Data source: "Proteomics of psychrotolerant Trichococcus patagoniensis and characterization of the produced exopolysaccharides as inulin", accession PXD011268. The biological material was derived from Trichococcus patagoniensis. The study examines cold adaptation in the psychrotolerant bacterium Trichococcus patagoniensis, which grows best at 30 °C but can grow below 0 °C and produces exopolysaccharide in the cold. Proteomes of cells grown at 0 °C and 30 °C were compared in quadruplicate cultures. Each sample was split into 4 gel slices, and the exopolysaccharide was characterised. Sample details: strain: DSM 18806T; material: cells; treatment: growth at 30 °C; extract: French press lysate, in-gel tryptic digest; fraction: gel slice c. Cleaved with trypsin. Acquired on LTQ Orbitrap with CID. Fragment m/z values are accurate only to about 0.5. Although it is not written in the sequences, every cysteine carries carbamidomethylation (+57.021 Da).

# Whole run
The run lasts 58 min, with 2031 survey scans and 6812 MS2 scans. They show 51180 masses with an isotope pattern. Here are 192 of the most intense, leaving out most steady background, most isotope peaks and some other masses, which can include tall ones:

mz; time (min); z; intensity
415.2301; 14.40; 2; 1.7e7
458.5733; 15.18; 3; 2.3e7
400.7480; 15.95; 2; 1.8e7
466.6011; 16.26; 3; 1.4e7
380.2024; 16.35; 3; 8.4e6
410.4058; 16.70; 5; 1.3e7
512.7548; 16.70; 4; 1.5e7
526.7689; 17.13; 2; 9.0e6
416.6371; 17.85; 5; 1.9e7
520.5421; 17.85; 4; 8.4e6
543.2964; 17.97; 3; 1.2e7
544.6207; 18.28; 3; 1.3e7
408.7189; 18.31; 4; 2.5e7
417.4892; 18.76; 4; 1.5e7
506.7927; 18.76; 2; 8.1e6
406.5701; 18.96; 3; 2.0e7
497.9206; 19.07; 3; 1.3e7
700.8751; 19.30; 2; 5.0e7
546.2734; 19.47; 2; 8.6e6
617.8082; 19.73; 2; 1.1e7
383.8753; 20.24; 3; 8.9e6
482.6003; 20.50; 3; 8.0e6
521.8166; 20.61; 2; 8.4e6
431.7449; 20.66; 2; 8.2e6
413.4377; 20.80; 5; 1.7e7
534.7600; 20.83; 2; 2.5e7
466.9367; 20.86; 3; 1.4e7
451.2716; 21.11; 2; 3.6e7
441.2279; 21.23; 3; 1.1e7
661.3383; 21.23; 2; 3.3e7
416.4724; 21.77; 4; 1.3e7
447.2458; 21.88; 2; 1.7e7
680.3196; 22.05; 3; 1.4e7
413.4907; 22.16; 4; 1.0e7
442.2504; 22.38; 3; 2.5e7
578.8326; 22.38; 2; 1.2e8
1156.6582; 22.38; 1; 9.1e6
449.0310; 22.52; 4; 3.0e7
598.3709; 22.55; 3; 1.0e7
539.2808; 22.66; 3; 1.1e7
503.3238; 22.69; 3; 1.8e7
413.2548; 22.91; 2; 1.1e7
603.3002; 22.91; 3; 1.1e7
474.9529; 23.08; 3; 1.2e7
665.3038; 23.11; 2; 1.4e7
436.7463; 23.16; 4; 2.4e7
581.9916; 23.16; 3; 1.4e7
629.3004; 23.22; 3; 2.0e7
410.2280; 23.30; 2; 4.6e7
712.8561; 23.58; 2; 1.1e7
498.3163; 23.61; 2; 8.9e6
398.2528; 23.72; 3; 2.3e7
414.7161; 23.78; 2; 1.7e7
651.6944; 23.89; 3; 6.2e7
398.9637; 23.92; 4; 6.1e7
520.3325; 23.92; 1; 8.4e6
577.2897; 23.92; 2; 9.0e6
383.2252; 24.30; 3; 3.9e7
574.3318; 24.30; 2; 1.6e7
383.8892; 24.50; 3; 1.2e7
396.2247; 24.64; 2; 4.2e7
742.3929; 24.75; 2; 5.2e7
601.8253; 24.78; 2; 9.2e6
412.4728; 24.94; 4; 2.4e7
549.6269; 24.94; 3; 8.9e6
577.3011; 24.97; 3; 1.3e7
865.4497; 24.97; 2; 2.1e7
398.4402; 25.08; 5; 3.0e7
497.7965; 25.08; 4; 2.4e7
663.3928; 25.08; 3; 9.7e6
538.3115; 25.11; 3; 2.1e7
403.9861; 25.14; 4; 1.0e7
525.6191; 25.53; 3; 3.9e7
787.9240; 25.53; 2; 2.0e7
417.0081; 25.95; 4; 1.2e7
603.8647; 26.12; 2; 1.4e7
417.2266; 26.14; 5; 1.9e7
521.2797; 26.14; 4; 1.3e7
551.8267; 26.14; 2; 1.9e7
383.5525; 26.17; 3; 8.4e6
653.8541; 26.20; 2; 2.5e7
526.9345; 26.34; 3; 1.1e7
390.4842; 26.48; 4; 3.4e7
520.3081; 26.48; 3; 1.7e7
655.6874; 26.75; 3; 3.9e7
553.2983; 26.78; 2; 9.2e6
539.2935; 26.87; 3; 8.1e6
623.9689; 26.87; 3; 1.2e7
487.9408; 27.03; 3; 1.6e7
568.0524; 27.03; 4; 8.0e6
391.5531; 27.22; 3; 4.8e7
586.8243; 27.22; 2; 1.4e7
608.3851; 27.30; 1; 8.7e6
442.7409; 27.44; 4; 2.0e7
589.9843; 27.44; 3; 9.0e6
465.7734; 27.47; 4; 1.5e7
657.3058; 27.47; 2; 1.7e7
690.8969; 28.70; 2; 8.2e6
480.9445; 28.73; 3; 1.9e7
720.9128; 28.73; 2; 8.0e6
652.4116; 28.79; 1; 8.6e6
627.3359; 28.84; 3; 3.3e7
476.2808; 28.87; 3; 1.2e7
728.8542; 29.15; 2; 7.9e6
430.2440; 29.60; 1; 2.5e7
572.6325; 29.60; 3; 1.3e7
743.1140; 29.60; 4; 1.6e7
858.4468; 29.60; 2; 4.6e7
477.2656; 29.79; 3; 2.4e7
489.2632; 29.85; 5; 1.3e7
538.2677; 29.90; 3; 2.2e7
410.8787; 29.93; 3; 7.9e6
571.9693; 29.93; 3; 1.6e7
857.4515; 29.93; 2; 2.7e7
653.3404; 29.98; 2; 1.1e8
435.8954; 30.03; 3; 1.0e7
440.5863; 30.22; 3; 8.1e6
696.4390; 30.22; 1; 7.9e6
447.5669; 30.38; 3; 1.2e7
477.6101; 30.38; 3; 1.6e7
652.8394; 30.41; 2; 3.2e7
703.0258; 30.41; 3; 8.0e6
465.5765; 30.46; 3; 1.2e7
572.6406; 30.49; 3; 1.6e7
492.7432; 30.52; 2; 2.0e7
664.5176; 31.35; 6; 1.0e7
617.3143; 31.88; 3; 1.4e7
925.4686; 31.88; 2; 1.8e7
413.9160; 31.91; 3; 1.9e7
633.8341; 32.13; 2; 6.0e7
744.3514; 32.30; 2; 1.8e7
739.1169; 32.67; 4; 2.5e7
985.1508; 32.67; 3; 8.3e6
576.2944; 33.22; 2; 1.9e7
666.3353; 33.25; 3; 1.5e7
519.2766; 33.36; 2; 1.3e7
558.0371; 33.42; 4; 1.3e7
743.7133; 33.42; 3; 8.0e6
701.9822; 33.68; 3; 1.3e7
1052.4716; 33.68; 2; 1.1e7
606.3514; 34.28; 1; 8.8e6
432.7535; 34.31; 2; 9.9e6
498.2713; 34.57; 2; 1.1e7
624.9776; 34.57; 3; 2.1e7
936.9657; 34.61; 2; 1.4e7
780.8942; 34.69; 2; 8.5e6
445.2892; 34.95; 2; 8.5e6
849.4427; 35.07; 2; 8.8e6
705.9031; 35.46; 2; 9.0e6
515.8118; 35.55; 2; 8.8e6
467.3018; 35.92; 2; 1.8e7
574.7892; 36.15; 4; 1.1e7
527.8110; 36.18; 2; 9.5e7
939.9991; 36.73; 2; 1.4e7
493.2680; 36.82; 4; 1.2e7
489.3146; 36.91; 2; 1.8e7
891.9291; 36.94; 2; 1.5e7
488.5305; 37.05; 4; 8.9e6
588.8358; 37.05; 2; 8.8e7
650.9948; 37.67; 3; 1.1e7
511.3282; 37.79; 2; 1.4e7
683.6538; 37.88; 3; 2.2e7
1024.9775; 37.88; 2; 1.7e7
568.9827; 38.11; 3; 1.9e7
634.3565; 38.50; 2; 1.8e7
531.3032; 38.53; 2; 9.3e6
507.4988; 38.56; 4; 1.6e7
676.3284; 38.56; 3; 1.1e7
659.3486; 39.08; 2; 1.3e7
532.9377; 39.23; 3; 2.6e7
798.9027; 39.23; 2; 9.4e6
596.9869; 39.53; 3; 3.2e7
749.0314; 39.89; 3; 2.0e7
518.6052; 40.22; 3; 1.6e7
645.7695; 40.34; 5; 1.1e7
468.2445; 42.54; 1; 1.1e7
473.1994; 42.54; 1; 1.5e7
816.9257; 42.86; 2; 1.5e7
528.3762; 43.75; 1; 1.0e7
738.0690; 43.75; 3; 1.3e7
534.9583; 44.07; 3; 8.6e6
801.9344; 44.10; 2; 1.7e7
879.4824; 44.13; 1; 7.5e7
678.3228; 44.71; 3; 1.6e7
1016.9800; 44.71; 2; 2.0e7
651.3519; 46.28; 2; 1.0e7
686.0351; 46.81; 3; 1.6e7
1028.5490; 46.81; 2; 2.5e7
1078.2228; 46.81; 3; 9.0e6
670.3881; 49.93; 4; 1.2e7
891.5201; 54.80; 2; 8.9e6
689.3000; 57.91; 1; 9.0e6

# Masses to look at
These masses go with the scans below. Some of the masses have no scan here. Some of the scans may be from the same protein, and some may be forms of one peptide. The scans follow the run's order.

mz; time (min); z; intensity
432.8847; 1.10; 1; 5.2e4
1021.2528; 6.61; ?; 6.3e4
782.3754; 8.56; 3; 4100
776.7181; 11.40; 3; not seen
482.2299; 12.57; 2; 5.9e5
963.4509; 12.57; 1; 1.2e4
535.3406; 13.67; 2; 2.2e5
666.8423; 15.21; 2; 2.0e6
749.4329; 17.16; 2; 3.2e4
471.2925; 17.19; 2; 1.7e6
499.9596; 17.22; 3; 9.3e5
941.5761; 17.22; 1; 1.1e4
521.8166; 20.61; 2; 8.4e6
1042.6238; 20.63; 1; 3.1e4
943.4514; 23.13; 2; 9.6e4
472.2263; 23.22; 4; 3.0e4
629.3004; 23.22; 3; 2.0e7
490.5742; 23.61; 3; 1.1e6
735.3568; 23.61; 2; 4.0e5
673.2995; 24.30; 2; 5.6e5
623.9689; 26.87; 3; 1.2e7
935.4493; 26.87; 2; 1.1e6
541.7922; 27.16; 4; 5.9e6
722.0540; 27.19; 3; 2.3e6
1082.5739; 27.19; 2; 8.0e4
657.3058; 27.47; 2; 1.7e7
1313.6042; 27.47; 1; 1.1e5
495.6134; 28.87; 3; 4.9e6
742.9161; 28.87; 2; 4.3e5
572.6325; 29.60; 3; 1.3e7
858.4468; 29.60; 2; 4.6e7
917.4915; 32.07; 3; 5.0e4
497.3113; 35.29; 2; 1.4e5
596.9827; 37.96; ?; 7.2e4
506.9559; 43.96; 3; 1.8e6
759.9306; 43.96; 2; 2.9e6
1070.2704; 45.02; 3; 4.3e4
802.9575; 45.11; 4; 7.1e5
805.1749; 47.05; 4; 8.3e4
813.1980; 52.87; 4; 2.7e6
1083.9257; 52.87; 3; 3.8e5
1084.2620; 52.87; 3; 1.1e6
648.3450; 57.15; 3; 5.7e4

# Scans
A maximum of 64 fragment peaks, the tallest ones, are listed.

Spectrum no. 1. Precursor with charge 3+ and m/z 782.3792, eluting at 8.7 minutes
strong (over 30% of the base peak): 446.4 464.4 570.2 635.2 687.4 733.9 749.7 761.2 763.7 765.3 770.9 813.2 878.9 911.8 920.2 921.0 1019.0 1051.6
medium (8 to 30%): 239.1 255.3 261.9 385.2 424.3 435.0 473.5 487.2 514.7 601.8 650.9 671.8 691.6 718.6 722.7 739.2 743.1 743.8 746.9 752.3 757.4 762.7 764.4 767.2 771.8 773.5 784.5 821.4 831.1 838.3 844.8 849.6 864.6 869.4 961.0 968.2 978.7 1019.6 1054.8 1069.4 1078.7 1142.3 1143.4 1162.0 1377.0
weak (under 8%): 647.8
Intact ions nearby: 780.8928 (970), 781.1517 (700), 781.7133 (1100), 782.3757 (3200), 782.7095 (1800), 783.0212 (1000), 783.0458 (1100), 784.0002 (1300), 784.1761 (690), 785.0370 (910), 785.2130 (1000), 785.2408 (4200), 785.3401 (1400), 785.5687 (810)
Top hit: GSVM[+15.9949]NPN[+0.9840]DHPHGGGEGKSPIGRK 60%; GSVM[+15.9949]N[+0.9840]PNDHPHGGGEGKSPIGRK 15%; GSVM[+15.9949]NPNDHPHGGGEGKSPIGRK at M+1 10%
From: Large ribosomal subunit protein uL2 (rplB, A0A2T5IPC1)
Fragment matches (best match): y4 473.5 | y5 570.2 | y10^2 514.7 | y15^2 757.4 | y18^2 921.0 | y20^2 1051.6 | y22^3 763.7 | b15^2 752.3 | b17^2 844.8 | b22^3 733.9 | b5-H2O 487.2

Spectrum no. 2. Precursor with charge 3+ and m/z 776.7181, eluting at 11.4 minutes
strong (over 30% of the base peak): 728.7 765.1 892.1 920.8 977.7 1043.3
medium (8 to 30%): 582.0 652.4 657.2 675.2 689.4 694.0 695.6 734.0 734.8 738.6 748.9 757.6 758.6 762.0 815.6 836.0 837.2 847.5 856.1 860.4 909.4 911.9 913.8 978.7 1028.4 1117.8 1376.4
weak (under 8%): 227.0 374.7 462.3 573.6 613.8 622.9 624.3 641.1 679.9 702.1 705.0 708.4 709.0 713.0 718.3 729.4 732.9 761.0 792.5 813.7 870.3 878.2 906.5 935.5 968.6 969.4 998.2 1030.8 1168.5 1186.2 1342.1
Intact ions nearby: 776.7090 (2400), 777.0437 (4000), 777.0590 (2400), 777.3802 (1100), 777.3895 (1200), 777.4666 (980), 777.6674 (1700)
Top hit: GSVMNPNDHPHGGGEGKSPIGRK 90%
From: Large ribosomal subunit protein uL2 (rplB, A0A2T5IPC1)
Fragment matches: y10 1028.4 | y15^2 757.6 | y17^3 582.0 | y18^2 920.8 | y19^2 977.7 | y19^3 652.4 | y20^2 1043.3 | y19-H2O^2 968.6 | b11-H2O 1168.5 | b20^3 or y6 657.2 | y15-NH3^2 or y15-H2O^2 748.9

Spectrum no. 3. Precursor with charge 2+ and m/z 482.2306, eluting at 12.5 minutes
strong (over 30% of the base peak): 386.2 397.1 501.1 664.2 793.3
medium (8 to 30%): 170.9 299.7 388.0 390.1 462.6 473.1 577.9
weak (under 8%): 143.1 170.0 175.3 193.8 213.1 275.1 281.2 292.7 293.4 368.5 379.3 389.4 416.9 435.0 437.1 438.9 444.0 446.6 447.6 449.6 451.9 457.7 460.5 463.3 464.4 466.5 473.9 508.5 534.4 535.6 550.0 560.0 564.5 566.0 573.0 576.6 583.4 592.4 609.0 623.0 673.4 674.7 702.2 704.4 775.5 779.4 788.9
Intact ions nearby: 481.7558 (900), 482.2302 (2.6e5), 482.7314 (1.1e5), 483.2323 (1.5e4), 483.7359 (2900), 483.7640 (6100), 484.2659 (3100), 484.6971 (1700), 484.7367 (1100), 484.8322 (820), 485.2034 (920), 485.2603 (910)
Top hit: AVEYDPNR 99%
From: Large ribosomal subunit protein uL2 (rplB, A0A2T5IPC1)
Fragment matches: y3 386.2 | y4 501.1 | y5 664.2 | y6 793.3 | y6^2 397.1 | y7^2 446.6 | b2 170.9 | b4 463.3 | b5 577.9 | y6-H2O 775.5 | y6-H2O^2 388.0 | b5-H2O 560.0 | a2 143.1 | precursor-H2O^2 473.1

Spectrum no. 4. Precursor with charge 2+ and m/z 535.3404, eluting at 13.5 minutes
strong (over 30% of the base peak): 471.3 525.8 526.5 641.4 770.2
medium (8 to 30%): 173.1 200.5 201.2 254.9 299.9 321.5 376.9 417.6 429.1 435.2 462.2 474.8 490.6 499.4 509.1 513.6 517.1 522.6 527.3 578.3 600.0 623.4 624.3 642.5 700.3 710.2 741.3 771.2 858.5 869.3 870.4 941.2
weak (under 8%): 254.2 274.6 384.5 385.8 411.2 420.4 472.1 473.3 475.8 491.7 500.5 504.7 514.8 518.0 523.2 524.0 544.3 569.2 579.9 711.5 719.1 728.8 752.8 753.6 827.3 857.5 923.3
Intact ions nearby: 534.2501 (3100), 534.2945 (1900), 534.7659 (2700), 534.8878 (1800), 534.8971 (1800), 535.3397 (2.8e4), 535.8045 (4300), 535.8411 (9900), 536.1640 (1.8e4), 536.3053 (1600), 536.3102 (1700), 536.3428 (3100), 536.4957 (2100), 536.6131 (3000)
Top hit: SLVEPIKRK 99%
From: Large ribosomal subunit protein uL2 (rplB, A0A2T5IPC1)
Fragment matches: y4 544.3 | y5 641.4 | y5^2 321.5 | y6 770.2 | y6^2 385.8 | y7 869.3 | y7^2 435.2 | b2 201.2 | b3 299.9 | b4 429.1 | b8 923.3 | b4-H2O 411.2 | a2 173.1 | precursor-H2O^2 526.5 | y5 iso1 642.5 | y6 iso1 771.2 | y7 iso1 870.4

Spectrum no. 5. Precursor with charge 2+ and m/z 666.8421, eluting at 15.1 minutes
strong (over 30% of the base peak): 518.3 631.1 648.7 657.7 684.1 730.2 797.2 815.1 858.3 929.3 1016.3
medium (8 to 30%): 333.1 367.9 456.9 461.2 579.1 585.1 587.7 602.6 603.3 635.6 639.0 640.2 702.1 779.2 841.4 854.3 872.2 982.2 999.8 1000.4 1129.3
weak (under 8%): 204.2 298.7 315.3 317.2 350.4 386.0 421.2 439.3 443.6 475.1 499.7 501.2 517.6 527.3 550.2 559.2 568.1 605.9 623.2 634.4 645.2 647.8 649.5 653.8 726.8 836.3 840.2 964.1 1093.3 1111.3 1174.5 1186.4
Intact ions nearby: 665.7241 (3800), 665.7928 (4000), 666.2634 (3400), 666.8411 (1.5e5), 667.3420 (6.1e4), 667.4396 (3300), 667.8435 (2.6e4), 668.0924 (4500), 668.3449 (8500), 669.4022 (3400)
Top hit: SAGTSAQVLGQEGK 99%
From: Large ribosomal subunit protein uL2 (rplB, A0A2T5IPC1)
Fragment matches: y2 204.2 | y3 333.1 | y4 461.2 | y5 518.3 | y6 631.1 | y7 730.2 | y8 858.3 | y9 929.3 | y10 1016.3 | y11^2 559.2 | y12 1174.5 | y12^2 587.7 | y13^2 623.2 | b6 475.1 | b7 603.3 | b8 702.1 | b9 815.1 | b10 872.2 | b11 1000.4 | b12 1129.3 | b13 1186.4 | y5-NH3 501.2 | y8-H2O 840.2 | y8-NH3 841.4 | b5-H2O 386.0 | b7-H2O 585.1 | b8-H2O 684.1 | b9-H2O 797.2 | b10-H2O 854.3 | b11-H2O 982.2 | b12-H2O 1111.3 | precursor-H2O^2 657.7

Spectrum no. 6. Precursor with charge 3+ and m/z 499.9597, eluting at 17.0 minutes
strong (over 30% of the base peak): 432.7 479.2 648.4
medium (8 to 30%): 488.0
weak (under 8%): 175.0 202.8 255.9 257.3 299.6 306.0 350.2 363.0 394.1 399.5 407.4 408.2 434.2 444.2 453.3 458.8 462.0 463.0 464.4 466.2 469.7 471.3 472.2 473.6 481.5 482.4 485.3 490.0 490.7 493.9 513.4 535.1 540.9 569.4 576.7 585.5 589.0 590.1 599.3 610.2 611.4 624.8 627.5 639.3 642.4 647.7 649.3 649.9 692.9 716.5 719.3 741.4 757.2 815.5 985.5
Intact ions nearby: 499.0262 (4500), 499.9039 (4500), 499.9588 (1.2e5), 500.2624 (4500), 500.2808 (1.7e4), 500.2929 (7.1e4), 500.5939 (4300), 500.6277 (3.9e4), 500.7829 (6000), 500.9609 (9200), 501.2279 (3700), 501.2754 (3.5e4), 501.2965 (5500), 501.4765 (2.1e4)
Top hit: TTPEKSLVEPIKR 99%
From: Large ribosomal subunit protein uL2 (rplB, A0A2T5IPC1)
Fragment matches: y4 513.4 | y4^2 257.3 | y5 642.4 | y6 741.4 | y11^2 648.4 | y11^3 432.7

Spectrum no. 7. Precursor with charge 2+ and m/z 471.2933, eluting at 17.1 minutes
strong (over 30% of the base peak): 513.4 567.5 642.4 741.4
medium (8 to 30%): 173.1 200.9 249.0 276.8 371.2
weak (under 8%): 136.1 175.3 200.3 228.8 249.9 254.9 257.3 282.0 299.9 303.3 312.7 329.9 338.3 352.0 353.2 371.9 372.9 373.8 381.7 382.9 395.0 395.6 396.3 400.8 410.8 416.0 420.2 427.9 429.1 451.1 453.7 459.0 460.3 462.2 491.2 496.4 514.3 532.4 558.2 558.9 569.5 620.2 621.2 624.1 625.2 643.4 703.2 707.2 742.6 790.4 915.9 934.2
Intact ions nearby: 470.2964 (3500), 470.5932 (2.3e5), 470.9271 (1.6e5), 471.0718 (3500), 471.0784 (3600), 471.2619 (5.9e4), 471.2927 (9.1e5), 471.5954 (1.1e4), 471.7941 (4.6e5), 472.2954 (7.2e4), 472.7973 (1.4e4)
Relative to scan 4, the neutral mass is about 128.09 Da lighter. The peaks in common include scan 4's b2 and b3. Moved by the same mass, divided by the ion's charge: that scan's y5 to 513.4 (y4 here), y5^2 to 257.3 (y4^2 here), y6 to 642.4 (y5 here), y7 to 741.4 (y6 here), y7^2 to 371.2 (y6^2 here).
Top hit: SLVEPIKR 99%
From: Large ribosomal subunit protein uL2 (rplB, A0A2T5IPC1)
Fragment matches: y4 513.4 | y4^2 257.3 | y5 642.4 | y6 741.4 | y6^2 371.2 | b2 200.9 | b3 299.9 | a2 173.1 | precursor-H2O^2 462.2 | y4 iso1 514.3 | y5 iso1 643.4 | y6 iso1 742.6

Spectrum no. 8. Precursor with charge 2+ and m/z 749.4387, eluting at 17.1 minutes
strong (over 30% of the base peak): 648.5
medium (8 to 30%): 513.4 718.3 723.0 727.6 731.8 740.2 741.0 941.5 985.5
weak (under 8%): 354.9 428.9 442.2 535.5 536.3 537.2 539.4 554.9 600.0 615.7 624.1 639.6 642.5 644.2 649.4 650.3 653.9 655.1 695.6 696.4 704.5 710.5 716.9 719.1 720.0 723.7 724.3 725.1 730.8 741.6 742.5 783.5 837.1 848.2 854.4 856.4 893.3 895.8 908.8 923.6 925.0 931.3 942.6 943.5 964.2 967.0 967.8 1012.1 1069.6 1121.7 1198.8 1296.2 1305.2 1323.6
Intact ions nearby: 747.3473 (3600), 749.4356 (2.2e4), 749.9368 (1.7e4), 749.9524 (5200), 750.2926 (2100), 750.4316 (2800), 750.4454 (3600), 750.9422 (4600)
Same neutral mass as scan 6, at another charge and at about the same time. Recurring here: scan 6's y4, y5 and y11^2.
Top hit: TTPEKSLVEPIKR 99%
From: Large ribosomal subunit protein uL2 (rplB, A0A2T5IPC1)
Fragment matches: y4 513.4 | y5 642.5 | y7 854.4 | y8 941.5 | y9 1069.6 | y9^2 535.5 | y10 1198.8 | y11^2 648.5 | b6 644.2 | b8 856.4 | b9 985.5 | b12 1323.6 | y8-H2O 923.6 | b5-H2O 539.4 | y8 iso1 942.6

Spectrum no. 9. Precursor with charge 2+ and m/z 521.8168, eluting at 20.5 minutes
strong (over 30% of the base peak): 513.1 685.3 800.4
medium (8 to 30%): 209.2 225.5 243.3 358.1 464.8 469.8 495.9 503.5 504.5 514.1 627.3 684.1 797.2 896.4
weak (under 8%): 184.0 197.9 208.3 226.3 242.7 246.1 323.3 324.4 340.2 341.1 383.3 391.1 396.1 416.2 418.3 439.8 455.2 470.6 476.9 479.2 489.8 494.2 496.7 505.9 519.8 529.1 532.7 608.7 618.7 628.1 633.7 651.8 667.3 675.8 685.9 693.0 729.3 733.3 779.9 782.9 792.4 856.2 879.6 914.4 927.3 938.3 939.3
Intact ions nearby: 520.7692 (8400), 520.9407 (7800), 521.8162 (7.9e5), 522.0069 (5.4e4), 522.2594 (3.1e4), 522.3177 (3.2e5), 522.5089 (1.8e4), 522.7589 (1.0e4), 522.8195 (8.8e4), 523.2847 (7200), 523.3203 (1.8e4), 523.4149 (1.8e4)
Top hit: NKDGVIGIVK 99%
From: Large ribosomal subunit protein uL2 (rplB, A0A2T5IPC1)
Fragment matches: y2 246.1 | y4 416.2 | y5 529.1 | y7 685.3 | y8 800.4 | y9^2 464.8 | b2 243.3 | b3 358.1 | b6 627.3 | b7 684.1 | b8 797.2 | b9 896.4 | b3-H2O 340.2 | b6 iso1 628.1

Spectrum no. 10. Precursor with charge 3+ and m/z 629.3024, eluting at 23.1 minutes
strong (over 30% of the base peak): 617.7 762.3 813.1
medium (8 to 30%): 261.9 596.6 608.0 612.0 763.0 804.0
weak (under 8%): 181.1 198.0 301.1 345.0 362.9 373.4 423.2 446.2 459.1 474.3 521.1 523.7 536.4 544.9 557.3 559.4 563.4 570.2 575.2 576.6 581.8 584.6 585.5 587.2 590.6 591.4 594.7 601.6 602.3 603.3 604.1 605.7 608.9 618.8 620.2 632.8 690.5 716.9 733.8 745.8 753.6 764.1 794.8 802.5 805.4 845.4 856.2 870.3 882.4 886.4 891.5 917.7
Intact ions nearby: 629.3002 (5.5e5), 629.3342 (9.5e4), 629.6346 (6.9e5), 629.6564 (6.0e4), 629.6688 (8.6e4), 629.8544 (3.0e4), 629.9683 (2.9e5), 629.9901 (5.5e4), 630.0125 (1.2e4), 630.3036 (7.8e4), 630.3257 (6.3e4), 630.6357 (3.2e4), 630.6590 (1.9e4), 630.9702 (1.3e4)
Top hit: NM[+15.9949]TGSDFAEITKTTPEK 99%
From: Large ribosomal subunit protein uL2 (rplB, A0A2T5IPC1)
Fragment matches: y10^2 559.4 | y12^2 690.5 | y13^2 733.8 | y14^2 762.3 | y15^2 813.1 | b2 261.9 | y15-H2O^2 804.0

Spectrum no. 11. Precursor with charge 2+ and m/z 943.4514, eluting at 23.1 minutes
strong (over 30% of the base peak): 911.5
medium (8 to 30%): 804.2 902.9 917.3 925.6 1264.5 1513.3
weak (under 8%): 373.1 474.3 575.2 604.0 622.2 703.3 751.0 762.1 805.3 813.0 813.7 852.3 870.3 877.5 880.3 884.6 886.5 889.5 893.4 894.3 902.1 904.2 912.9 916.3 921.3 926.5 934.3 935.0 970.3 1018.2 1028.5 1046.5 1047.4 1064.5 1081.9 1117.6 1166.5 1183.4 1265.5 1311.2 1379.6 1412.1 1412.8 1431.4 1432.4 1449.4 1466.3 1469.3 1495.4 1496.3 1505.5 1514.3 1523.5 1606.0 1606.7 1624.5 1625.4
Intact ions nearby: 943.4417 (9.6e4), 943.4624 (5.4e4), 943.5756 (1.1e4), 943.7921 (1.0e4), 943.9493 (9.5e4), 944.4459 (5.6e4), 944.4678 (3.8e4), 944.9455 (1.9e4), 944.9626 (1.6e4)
Top hit: NM[+15.9949]TGSDFAEITKTTPEK 99%
From: Large ribosomal subunit protein uL2 (rplB, A0A2T5IPC1)
Fragment matches: y3 373.1 | y4 474.3 | y5 575.2 | y6 703.3 | y7 804.2 | y8 917.3 | y9 1046.5 | y10 1117.6 | y11 1264.5 | y12 1379.6 | y14 1523.5 | y15 1624.5 | y15^2 813.0 | y16^2 886.5 | b6 622.2 | b14 1513.3 | y14-H2O 1505.5 | b10-H2O 1064.5 | b14-H2O 1495.4 | precursor-H2O^2 934.3 | y7 iso1 805.3 | y9 iso1 1047.4 | y11 iso1 1265.5 | b14-H2O iso1 1496.3 | b14 iso1 1514.3 | y15 iso1 1625.4

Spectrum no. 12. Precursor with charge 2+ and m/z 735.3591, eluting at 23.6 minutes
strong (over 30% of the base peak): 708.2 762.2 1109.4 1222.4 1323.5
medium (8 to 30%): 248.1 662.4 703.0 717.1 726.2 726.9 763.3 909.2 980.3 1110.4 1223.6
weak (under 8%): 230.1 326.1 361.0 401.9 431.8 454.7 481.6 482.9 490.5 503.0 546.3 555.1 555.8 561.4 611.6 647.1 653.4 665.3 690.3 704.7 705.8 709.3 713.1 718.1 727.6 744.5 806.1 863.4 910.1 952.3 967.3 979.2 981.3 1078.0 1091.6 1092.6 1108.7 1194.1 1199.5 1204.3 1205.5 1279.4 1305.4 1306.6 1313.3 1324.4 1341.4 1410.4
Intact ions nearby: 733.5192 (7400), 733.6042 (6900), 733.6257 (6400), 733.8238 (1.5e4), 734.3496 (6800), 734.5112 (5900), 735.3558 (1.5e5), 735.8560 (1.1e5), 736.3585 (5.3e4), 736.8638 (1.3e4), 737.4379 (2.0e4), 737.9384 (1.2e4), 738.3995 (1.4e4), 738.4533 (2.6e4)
Top hit: RNMTGSDFAEITK 99%
From: Large ribosomal subunit protein uL2 (rplB, A0A2T5IPC1)
Fragment matches: y2 248.1 | y5 561.4 | y6 708.2 | y11 1199.5 | b6 647.1 | b7 762.2 | b8 909.2 | b9 980.3 | b10 1109.4 | b11 1222.4 | b12 1323.5 | b12^2 662.4 | y2-H2O 230.1 | y6-H2O 690.3 | precursor-H2O^2 726.2 | y6 iso1 709.3 | b7 iso1 763.3 | b8 iso1 910.1 | b9 iso1 981.3 | b10 iso1 1110.4 | b11 iso1 1223.6 | b12 iso1 1324.4

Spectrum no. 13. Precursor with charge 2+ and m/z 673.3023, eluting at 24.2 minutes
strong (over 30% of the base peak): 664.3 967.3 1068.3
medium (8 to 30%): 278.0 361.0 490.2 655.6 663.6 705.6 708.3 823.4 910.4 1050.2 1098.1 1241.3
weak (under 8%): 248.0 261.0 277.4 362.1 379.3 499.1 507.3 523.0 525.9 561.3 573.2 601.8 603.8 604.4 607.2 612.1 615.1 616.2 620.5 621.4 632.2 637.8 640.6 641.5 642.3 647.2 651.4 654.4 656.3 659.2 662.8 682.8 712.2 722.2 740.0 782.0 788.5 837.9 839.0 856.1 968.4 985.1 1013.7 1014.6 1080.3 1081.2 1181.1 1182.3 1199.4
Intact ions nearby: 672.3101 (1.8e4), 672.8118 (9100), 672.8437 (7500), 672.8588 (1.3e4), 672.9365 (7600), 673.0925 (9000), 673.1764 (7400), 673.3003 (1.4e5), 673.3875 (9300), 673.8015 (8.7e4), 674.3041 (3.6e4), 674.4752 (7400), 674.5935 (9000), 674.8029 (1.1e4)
Relative to scan 12, this peptide measures about 124.11 Da lighter. The peaks in common include scan 12's y2, y5 and y6. Shifted by that mass: scan 12's b6 to 523.0 (b5 here), b9 to 856.1 (b8 here), b10 to 985.1 (b9 here), b11 to 1098.1 (b10 here), b12 to 1199.4 (b11 here).
Top hit: NM[+31.9898]TGSDFAEITK 90%
From: Large ribosomal subunit protein uL2 (rplB, A0A2T5IPC1)
Fragment matches: y2 248.0 | y4 490.2 | y5 561.3 | y6 708.3 | y7 823.4 | y8 910.4 | y9 967.3 | y10 1068.3 | b2 278.0 | b5 523.0 | b8 856.1 | b9 985.1 | b10 1098.1 | b11 1199.4 | b2-NH3 261.0 | b10-H2O 1080.3 | b11-NH3 1182.3 | y3 or b3-H2O 361.0 | precursor-H2O^2 664.3

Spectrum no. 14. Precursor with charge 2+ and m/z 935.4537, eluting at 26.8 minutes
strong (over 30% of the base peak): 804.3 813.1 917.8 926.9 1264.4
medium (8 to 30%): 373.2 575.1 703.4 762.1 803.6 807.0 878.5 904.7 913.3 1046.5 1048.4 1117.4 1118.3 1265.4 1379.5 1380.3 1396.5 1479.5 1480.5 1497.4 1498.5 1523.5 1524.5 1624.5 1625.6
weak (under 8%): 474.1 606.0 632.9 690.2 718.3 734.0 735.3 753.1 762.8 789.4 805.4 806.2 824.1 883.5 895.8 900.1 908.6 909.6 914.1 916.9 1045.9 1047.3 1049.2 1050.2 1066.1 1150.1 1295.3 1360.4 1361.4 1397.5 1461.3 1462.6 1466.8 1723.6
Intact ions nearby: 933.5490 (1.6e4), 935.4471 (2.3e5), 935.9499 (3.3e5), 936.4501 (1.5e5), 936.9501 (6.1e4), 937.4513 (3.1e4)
Compared with scan 11, this peptide measures about 16.00 Da lighter. Shared peaks include that scan's y7, y9, y10, y11, y12, y14, y15 and y15^2. Moved by the same mass, divided by the ion's charge: scan 11's b6 to 606.0, b14 to 1497.4, y16^2 to 878.5.
Top hit: NMTGSDFAEITKTTPEK 99%
From: Large ribosomal subunit protein uL2 (rplB, A0A2T5IPC1)
Fragment matches: y3 373.2 | y5 575.1 | y6 703.4 | y7 804.3 | y9 1046.5 | y10 1117.4 | y11 1264.4 | y11^2 632.9 | y12 1379.5 | y14 1523.5 | y14^2 762.1 | y15 1624.5 | y15^2 813.1 | y16^2 878.5 | b6 606.0 | b7 753.1 | b8 824.1 | b10 1066.1 | b12 1295.3 | b13 1396.5 | b14 1497.4 | b16 1723.6 | y12-H2O 1361.4 | b8-NH3 807.0 | b10-H2O 1048.4 | b14-H2O 1479.5 | y7 iso1 805.4 | y9 iso1 1047.3 | y10 iso1 1118.3 | y11 iso1 1265.4 | y12 iso1 1380.3 | b13 iso1 1397.5 | b14 iso1 1498.5 | y14 iso1 1524.5 | y15 iso1 1625.6

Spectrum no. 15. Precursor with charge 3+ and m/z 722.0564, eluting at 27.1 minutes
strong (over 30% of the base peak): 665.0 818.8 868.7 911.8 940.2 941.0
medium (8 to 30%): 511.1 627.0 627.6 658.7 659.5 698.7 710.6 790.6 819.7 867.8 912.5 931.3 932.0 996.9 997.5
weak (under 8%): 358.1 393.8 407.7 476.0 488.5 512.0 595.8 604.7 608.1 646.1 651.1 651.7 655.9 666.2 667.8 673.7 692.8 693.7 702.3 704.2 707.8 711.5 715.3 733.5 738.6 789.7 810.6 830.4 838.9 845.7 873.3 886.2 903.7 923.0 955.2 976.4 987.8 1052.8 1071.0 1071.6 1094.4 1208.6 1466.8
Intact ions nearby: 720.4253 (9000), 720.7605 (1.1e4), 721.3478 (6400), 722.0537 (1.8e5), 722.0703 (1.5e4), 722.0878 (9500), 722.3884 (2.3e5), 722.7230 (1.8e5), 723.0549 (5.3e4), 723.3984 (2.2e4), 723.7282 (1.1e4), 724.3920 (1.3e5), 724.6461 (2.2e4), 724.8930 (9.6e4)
Top hit: ATIGSVGNEQHELINIGKAGR 99%
From: Large ribosomal subunit protein uL2 (rplB, A0A2T5IPC1)
Fragment matches: y15^2 818.8 | y17^2 911.8 | y18^2 940.2 | y18^3 627.0 | y19^2 996.9 | y19^3 665.0 | y20^3 698.7 | b11 1094.4 | b16^2 838.9 | b18^2 932.0 | b17^2 or y16^2 867.8

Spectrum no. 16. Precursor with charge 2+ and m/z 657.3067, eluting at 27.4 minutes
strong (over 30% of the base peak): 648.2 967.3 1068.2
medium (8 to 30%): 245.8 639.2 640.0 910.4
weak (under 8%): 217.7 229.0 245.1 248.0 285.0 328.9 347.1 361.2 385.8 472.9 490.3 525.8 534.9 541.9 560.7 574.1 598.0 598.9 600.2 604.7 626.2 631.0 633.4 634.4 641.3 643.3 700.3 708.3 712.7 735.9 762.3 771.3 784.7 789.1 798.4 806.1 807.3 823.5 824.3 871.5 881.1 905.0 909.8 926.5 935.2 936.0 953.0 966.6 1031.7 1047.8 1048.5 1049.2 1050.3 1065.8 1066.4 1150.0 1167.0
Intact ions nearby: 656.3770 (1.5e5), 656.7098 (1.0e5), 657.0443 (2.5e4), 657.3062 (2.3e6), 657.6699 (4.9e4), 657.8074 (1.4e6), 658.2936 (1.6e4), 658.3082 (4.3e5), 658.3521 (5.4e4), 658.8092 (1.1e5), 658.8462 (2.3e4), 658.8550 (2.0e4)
Compared with scan 13, this peptide measures about 31.99 Da lighter. The peaks in common include scan 13's y2, y4, y6, y7, y8, y9 and y10. Shifted by that mass: scan 13's b2 to 245.8, b10 to 1066.4.
Top hit: NMTGSDFAEITK 99%
From: Large ribosomal subunit protein uL2 (rplB, A0A2T5IPC1)
Fragment matches: y2 248.0 | y3 361.2 | y4 490.3 | y6 708.3 | y7 823.5 | y8 910.4 | y9 967.3 | y10 1068.2 | y11^2 600.2 | b2 245.8 | b3 347.1 | b10 1066.4 | y10-H2O 1050.3 | b2-NH3 229.0 | b9-H2O 935.2 | b10-H2O 1048.5 | precursor-H2O^2 648.2

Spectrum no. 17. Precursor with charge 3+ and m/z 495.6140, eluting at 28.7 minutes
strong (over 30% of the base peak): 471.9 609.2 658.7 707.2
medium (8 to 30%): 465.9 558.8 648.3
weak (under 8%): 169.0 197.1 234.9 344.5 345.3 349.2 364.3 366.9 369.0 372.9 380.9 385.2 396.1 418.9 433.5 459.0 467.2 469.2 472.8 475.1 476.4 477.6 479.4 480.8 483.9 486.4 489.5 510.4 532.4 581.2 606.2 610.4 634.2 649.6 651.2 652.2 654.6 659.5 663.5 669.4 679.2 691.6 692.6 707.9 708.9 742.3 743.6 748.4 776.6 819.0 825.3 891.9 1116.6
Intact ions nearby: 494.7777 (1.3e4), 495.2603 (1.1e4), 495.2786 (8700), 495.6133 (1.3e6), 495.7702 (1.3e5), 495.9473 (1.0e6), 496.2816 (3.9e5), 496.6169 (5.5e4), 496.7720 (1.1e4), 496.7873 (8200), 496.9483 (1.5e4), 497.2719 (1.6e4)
Top hit: APVTPWGKPALGYK 99%
From: Large ribosomal subunit protein uL2 (rplB, A0A2T5IPC1)
Fragment matches: y6 648.3 | y10^2 558.8 | y10^3 372.9 | y11^2 609.2 | y12^2 658.7 | y13^2 707.2 | y13^3 471.9 | b2 169.0 | b4 369.0 | b5 or y13-H2O^3 465.9 | precursor-H2O^3 489.5

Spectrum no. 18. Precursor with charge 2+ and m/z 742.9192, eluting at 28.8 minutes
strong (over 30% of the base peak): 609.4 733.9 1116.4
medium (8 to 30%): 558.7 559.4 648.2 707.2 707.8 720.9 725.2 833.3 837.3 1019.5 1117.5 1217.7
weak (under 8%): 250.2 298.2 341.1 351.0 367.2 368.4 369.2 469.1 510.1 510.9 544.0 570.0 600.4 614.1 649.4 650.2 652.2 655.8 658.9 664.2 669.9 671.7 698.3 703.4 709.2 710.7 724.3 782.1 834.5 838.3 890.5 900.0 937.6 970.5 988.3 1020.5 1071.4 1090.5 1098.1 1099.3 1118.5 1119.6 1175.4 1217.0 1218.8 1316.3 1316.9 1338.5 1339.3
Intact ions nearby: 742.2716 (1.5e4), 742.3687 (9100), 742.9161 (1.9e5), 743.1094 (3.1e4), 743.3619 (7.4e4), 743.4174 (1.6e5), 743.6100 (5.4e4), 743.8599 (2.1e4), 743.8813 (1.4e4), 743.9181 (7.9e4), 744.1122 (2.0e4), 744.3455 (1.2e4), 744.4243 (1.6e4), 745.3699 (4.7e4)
Same neutral mass as scan 17, at another charge and at about the same time. The peaks in common include that scan's b4, y6, y10^2, y11^2 and y12^2.
Top hit: APVTPWGKPALGYK 99%
From: Large ribosomal subunit protein uL2 (rplB, A0A2T5IPC1)
Fragment matches: y3 367.2 | y6 648.2 | y8 833.3 | y9 1019.5 | y10 1116.4 | y10^2 558.7 | y11^2 609.4 | y12^2 658.9 | y13^2 707.8 | b4 369.2 | b6 652.2 | b8 837.3 | b11 1118.5 | b12 1175.4 | b13 1338.5 | y13-H2O^2 698.3 | b3-H2O 250.2 | b4-H2O 351.0 | a4 341.1 | precursor-H2O^2 733.9 | y6 iso1 649.4 | y8 iso1 834.5 | b8 iso1 838.3 | y9 iso1 1020.5 | y10 iso1 1117.5 | b11 iso1 1119.6

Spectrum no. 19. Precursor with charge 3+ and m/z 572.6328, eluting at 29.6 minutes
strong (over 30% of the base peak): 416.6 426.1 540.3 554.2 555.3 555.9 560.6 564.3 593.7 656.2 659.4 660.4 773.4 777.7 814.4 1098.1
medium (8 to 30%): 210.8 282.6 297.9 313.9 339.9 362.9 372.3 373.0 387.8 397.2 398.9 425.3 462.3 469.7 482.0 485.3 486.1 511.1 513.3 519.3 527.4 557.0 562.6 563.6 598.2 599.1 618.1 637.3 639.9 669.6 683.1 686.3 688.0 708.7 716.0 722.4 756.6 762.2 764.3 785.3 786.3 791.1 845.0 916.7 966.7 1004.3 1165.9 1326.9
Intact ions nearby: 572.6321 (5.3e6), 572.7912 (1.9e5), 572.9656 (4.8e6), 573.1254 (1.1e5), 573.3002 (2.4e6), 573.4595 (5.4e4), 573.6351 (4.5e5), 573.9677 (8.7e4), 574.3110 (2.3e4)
Top hit: GIEVGQQIESGVGSDIK 98%
From: Large ribosomal subunit protein uL2 (rplB, A0A2T5IPC1)
Fragment matches: y4 462.3 | y5 519.3 | y8 762.2 | y10 1004.3 | y13^2 659.4 | y14^2 708.7 | y15^2 773.4 | b16^2 785.3

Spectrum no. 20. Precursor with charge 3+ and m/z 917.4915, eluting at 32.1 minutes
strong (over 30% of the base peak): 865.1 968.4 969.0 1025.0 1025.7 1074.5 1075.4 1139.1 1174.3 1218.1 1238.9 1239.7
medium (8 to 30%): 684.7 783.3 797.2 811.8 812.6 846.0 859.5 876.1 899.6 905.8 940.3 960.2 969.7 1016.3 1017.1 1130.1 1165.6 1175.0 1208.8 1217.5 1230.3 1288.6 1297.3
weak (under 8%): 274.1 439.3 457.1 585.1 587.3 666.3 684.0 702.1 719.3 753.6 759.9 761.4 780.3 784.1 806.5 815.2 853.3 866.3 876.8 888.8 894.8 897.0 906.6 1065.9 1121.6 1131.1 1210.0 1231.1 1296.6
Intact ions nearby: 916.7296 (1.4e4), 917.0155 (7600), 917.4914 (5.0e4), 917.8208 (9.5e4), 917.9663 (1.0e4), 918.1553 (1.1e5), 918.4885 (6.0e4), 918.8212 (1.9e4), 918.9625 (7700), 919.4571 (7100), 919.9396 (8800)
Top hit: SAGTSAQVLGQEGKYTLVRLNSSEVR 99%
From: Large ribosomal subunit protein uL2 (rplB, A0A2T5IPC1)
Fragment matches: y2 274.1 | y14^2 811.8 | y15^2 876.1 | y16^2 940.3 | y17^2 968.4 | y18^2 1025.0 | y18^3 684.0 | y19^2 1074.5 | y20^2 1139.1 | y21^2 1174.3 | y22^2 1218.1 | y23^3 846.0 | y24^3 865.1 | b8 702.1 | b23^2 1175.0 | b24^2 1238.9 | b25^2 1288.6 | y18-H2O^2 1016.3 | y22-H2O^2 1208.8 | b6-H2O 457.1 | b24-H2O^2 1230.3 | y13^2 or y21^3 783.3 | b25^3 or y24-NH3^3 859.5

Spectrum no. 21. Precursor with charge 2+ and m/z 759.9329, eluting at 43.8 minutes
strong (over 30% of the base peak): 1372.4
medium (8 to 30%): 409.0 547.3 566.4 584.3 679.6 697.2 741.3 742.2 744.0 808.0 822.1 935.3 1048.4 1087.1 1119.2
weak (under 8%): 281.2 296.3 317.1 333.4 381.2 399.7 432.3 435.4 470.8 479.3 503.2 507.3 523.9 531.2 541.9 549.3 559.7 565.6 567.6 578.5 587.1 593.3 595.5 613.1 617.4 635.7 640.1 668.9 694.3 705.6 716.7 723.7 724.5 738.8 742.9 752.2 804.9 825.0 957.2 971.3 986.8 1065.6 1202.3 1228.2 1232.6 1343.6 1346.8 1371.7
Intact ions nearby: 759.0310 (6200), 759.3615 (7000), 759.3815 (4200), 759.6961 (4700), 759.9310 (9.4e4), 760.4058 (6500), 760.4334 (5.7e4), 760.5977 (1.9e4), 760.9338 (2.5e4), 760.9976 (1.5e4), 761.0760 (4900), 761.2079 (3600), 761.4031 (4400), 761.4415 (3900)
Top hit: TANIALIQYVDGIK 99%
From: Large ribosomal subunit protein uL2 (rplB, A0A2T5IPC1)
Fragment matches: y7 822.1 | y8 935.3 | y9 1048.4 | y10 1119.2 | y11 1232.6 | b6 584.3 | b7 697.2 | b10 1087.1 | b11 1202.3 | b13 1372.4 | b8-NH3 808.0 | b9-NH3 971.3

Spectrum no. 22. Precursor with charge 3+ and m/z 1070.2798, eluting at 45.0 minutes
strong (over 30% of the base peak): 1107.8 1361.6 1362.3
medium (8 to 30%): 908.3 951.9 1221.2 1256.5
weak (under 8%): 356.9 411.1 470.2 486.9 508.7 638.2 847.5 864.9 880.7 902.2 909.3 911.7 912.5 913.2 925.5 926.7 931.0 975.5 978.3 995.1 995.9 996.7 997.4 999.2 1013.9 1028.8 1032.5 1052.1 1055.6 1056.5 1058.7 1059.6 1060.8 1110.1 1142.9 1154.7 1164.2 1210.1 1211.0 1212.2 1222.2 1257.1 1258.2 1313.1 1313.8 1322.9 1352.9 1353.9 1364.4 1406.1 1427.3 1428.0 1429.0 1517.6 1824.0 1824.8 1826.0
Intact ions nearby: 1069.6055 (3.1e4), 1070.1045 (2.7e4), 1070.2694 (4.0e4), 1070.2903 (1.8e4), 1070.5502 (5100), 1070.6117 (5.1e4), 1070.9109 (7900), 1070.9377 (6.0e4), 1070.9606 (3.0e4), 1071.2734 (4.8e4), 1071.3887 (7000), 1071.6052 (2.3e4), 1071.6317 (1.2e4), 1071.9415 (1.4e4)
Top hit: IGNAMPLANIPVGTVIHNIETKPGKGGQLIR 90%
From: Large ribosomal subunit protein uL2 (rplB, A0A2T5IPC1)
Fragment matches: y9 925.5 | y20^2 1059.6 | y21^2 1107.8 | y22^2 1164.2 | y23^2 1221.2 | y24^2 1256.5 | y25^2 1313.1 | y26^2 1362.3 | y26^3 908.3 | y27^2 1427.3 | y27^3 951.9 | y23-H2O^2 1212.2 | y26-H2O^2 1352.9 | b5-NH3 470.2 | y9 iso1 926.7

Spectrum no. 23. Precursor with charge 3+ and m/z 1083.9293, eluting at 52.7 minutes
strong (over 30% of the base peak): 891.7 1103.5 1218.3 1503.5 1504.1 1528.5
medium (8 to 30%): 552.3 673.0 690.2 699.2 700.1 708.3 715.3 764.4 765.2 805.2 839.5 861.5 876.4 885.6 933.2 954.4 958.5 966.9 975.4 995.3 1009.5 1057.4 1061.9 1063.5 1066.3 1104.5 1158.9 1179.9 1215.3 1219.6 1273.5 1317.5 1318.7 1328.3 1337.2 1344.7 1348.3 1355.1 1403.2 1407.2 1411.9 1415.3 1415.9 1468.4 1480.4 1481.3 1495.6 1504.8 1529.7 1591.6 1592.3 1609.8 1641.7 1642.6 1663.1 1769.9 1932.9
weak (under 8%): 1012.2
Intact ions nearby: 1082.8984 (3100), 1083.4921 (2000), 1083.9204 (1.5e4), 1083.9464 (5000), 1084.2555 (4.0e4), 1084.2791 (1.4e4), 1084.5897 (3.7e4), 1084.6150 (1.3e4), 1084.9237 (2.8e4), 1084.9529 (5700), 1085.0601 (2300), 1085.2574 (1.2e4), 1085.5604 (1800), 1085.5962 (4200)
Top hit: AVEYDPNRTANIALIQYVDGIKTYIIAPK 99%
From: Large ribosomal subunit protein uL2 (rplB, A0A2T5IPC1)
Fragment matches: y7 805.2 | y8 933.2 | y10 1103.5 | y10^2 552.3 | y11 1218.3 | y12 1317.5 | y13 1480.4 | y15^2 861.5 | y24^3 891.7 | b13 1415.3 | b13^2 708.3 | b14 1528.5 | b15 1641.7 | b17 1932.9 | b17^2 966.9 | b21^2 1158.9 | b23^2 1273.5 | b24^2 1355.1 | b25^2 1411.9 | b26^2 1468.4 | b27^2 1504.1 | b16-H2O^2 876.4 | b16^2 or y24-H2O^3 885.6 | y10 iso1 1104.5 | y13 iso1 1481.3 | b14 iso1 1529.7 | b15 iso1 1642.6

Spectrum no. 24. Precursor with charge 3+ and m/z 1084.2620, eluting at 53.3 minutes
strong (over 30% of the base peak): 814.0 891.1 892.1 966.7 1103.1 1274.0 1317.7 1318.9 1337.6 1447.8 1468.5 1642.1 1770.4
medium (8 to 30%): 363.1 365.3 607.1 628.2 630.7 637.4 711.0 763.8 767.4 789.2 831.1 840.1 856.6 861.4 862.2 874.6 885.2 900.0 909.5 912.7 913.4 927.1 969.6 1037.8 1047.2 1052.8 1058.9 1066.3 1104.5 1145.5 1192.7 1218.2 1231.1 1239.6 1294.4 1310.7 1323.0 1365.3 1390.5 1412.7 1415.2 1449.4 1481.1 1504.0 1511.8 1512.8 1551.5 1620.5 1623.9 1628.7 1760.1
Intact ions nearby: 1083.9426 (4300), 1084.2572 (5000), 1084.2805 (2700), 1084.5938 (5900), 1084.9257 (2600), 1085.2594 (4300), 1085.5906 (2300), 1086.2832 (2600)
Top hit: AVEYDPNRTANIALIQYVDGIKTYIIAPK at M+1 45%
From: Large ribosomal subunit protein uL2 (rplB, A0A2T5IPC1), if the peptide is right
Fragment matches: y12 1317.7 | y15^2 861.4 | y22^2 1231.1 | b7 789.2 | b15 1642.1 | b17^2 966.7 | b23^2 1274.0 | b26^2 1468.5 | b27^2 1504.0 | b15-H2O 1623.9

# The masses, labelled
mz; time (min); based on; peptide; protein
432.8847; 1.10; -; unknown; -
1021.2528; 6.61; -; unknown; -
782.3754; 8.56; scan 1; GSVM[+15.9949]NPN[+0.9840]DHPHGGGEGKSPIGRK (modification uncertain); rplB
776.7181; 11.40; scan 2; GSVMNPNDHPHGGGEGKSPIGRK; rplB
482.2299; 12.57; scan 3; AVEYDPNR; rplB
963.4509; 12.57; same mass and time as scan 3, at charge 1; AVEYDPNR; rplB
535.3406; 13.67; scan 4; SLVEPIKRK; rplB
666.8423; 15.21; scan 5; SAGTSAQVLGQEGK; rplB
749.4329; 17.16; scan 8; TTPEKSLVEPIKR; rplB
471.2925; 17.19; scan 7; SLVEPIKR; rplB
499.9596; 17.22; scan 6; TTPEKSLVEPIKR; rplB
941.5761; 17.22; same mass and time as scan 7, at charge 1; SLVEPIKR; rplB
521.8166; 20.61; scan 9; NKDGVIGIVK; rplB
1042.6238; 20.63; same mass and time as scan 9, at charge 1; NKDGVIGIVK; rplB
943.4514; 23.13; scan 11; NM[+15.9949]TGSDFAEITKTTPEK; rplB
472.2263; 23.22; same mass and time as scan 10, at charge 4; NM[+15.9949]TGSDFAEITKTTPEK; rplB
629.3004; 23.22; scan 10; NM[+15.9949]TGSDFAEITKTTPEK; rplB
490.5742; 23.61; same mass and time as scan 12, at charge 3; RNMTGSDFAEITK; rplB
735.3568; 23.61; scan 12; RNMTGSDFAEITK; rplB
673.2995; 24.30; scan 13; NM[+31.9898]TGSDFAEITK; rplB
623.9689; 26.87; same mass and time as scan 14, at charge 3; NMTGSDFAEITKTTPEK; rplB
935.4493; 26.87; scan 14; NMTGSDFAEITKTTPEK; rplB
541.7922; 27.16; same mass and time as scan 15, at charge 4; ATIGSVGNEQHELINIGKAGR; rplB
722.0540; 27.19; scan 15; ATIGSVGNEQHELINIGKAGR; rplB
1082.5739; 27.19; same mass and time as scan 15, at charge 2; ATIGSVGNEQHELINIGKAGR; rplB
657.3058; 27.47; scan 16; NMTGSDFAEITK; rplB
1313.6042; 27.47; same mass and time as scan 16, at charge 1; NMTGSDFAEITK; rplB
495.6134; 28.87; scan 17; APVTPWGKPALGYK; rplB
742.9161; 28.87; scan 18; APVTPWGKPALGYK; rplB
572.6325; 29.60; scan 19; GIEVGQQIESGVGSDIK; rplB
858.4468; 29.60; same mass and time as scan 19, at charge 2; GIEVGQQIESGVGSDIK; rplB
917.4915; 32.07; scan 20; SAGTSAQVLGQEGKYTLVRLNSSEVR; rplB
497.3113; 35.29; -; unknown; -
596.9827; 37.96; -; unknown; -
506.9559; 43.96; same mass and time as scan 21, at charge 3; TANIALIQYVDGIK; rplB
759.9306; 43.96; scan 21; TANIALIQYVDGIK; rplB
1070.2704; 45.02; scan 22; IGNAMPLANIPVGTVIHNIETKPGKGGQLIR; rplB
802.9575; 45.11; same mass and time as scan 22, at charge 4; IGNAMPLANIPVGTVIHNIETKPGKGGQLIR; rplB
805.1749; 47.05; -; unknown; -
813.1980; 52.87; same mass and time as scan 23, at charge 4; AVEYDPNRTANIALIQYVDGIKTYIIAPK; rplB
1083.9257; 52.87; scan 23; AVEYDPNRTANIALIQYVDGIKTYIIAPK; rplB
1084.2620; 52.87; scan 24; AVEYDPNRTANIALIQYVDGIKTYIIAPK at M+1 (only a guess); rplB, if the peptide is right
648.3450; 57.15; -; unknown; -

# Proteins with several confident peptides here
- Scans 1, 2, 3, 4, 5, 6, 7, 8, 9, 10, 11, 12, 13, 14, 15, 16, 17, 18, 19, 20, 21, 22 and 23: 17 peptides of Large ribosomal subunit protein uL2 (rplB, A0A2T5IPC1). These scans cover residues 14-40, 70-182, 190-210 and 222-258 of its 276 residues. Scan 24 may belong here too.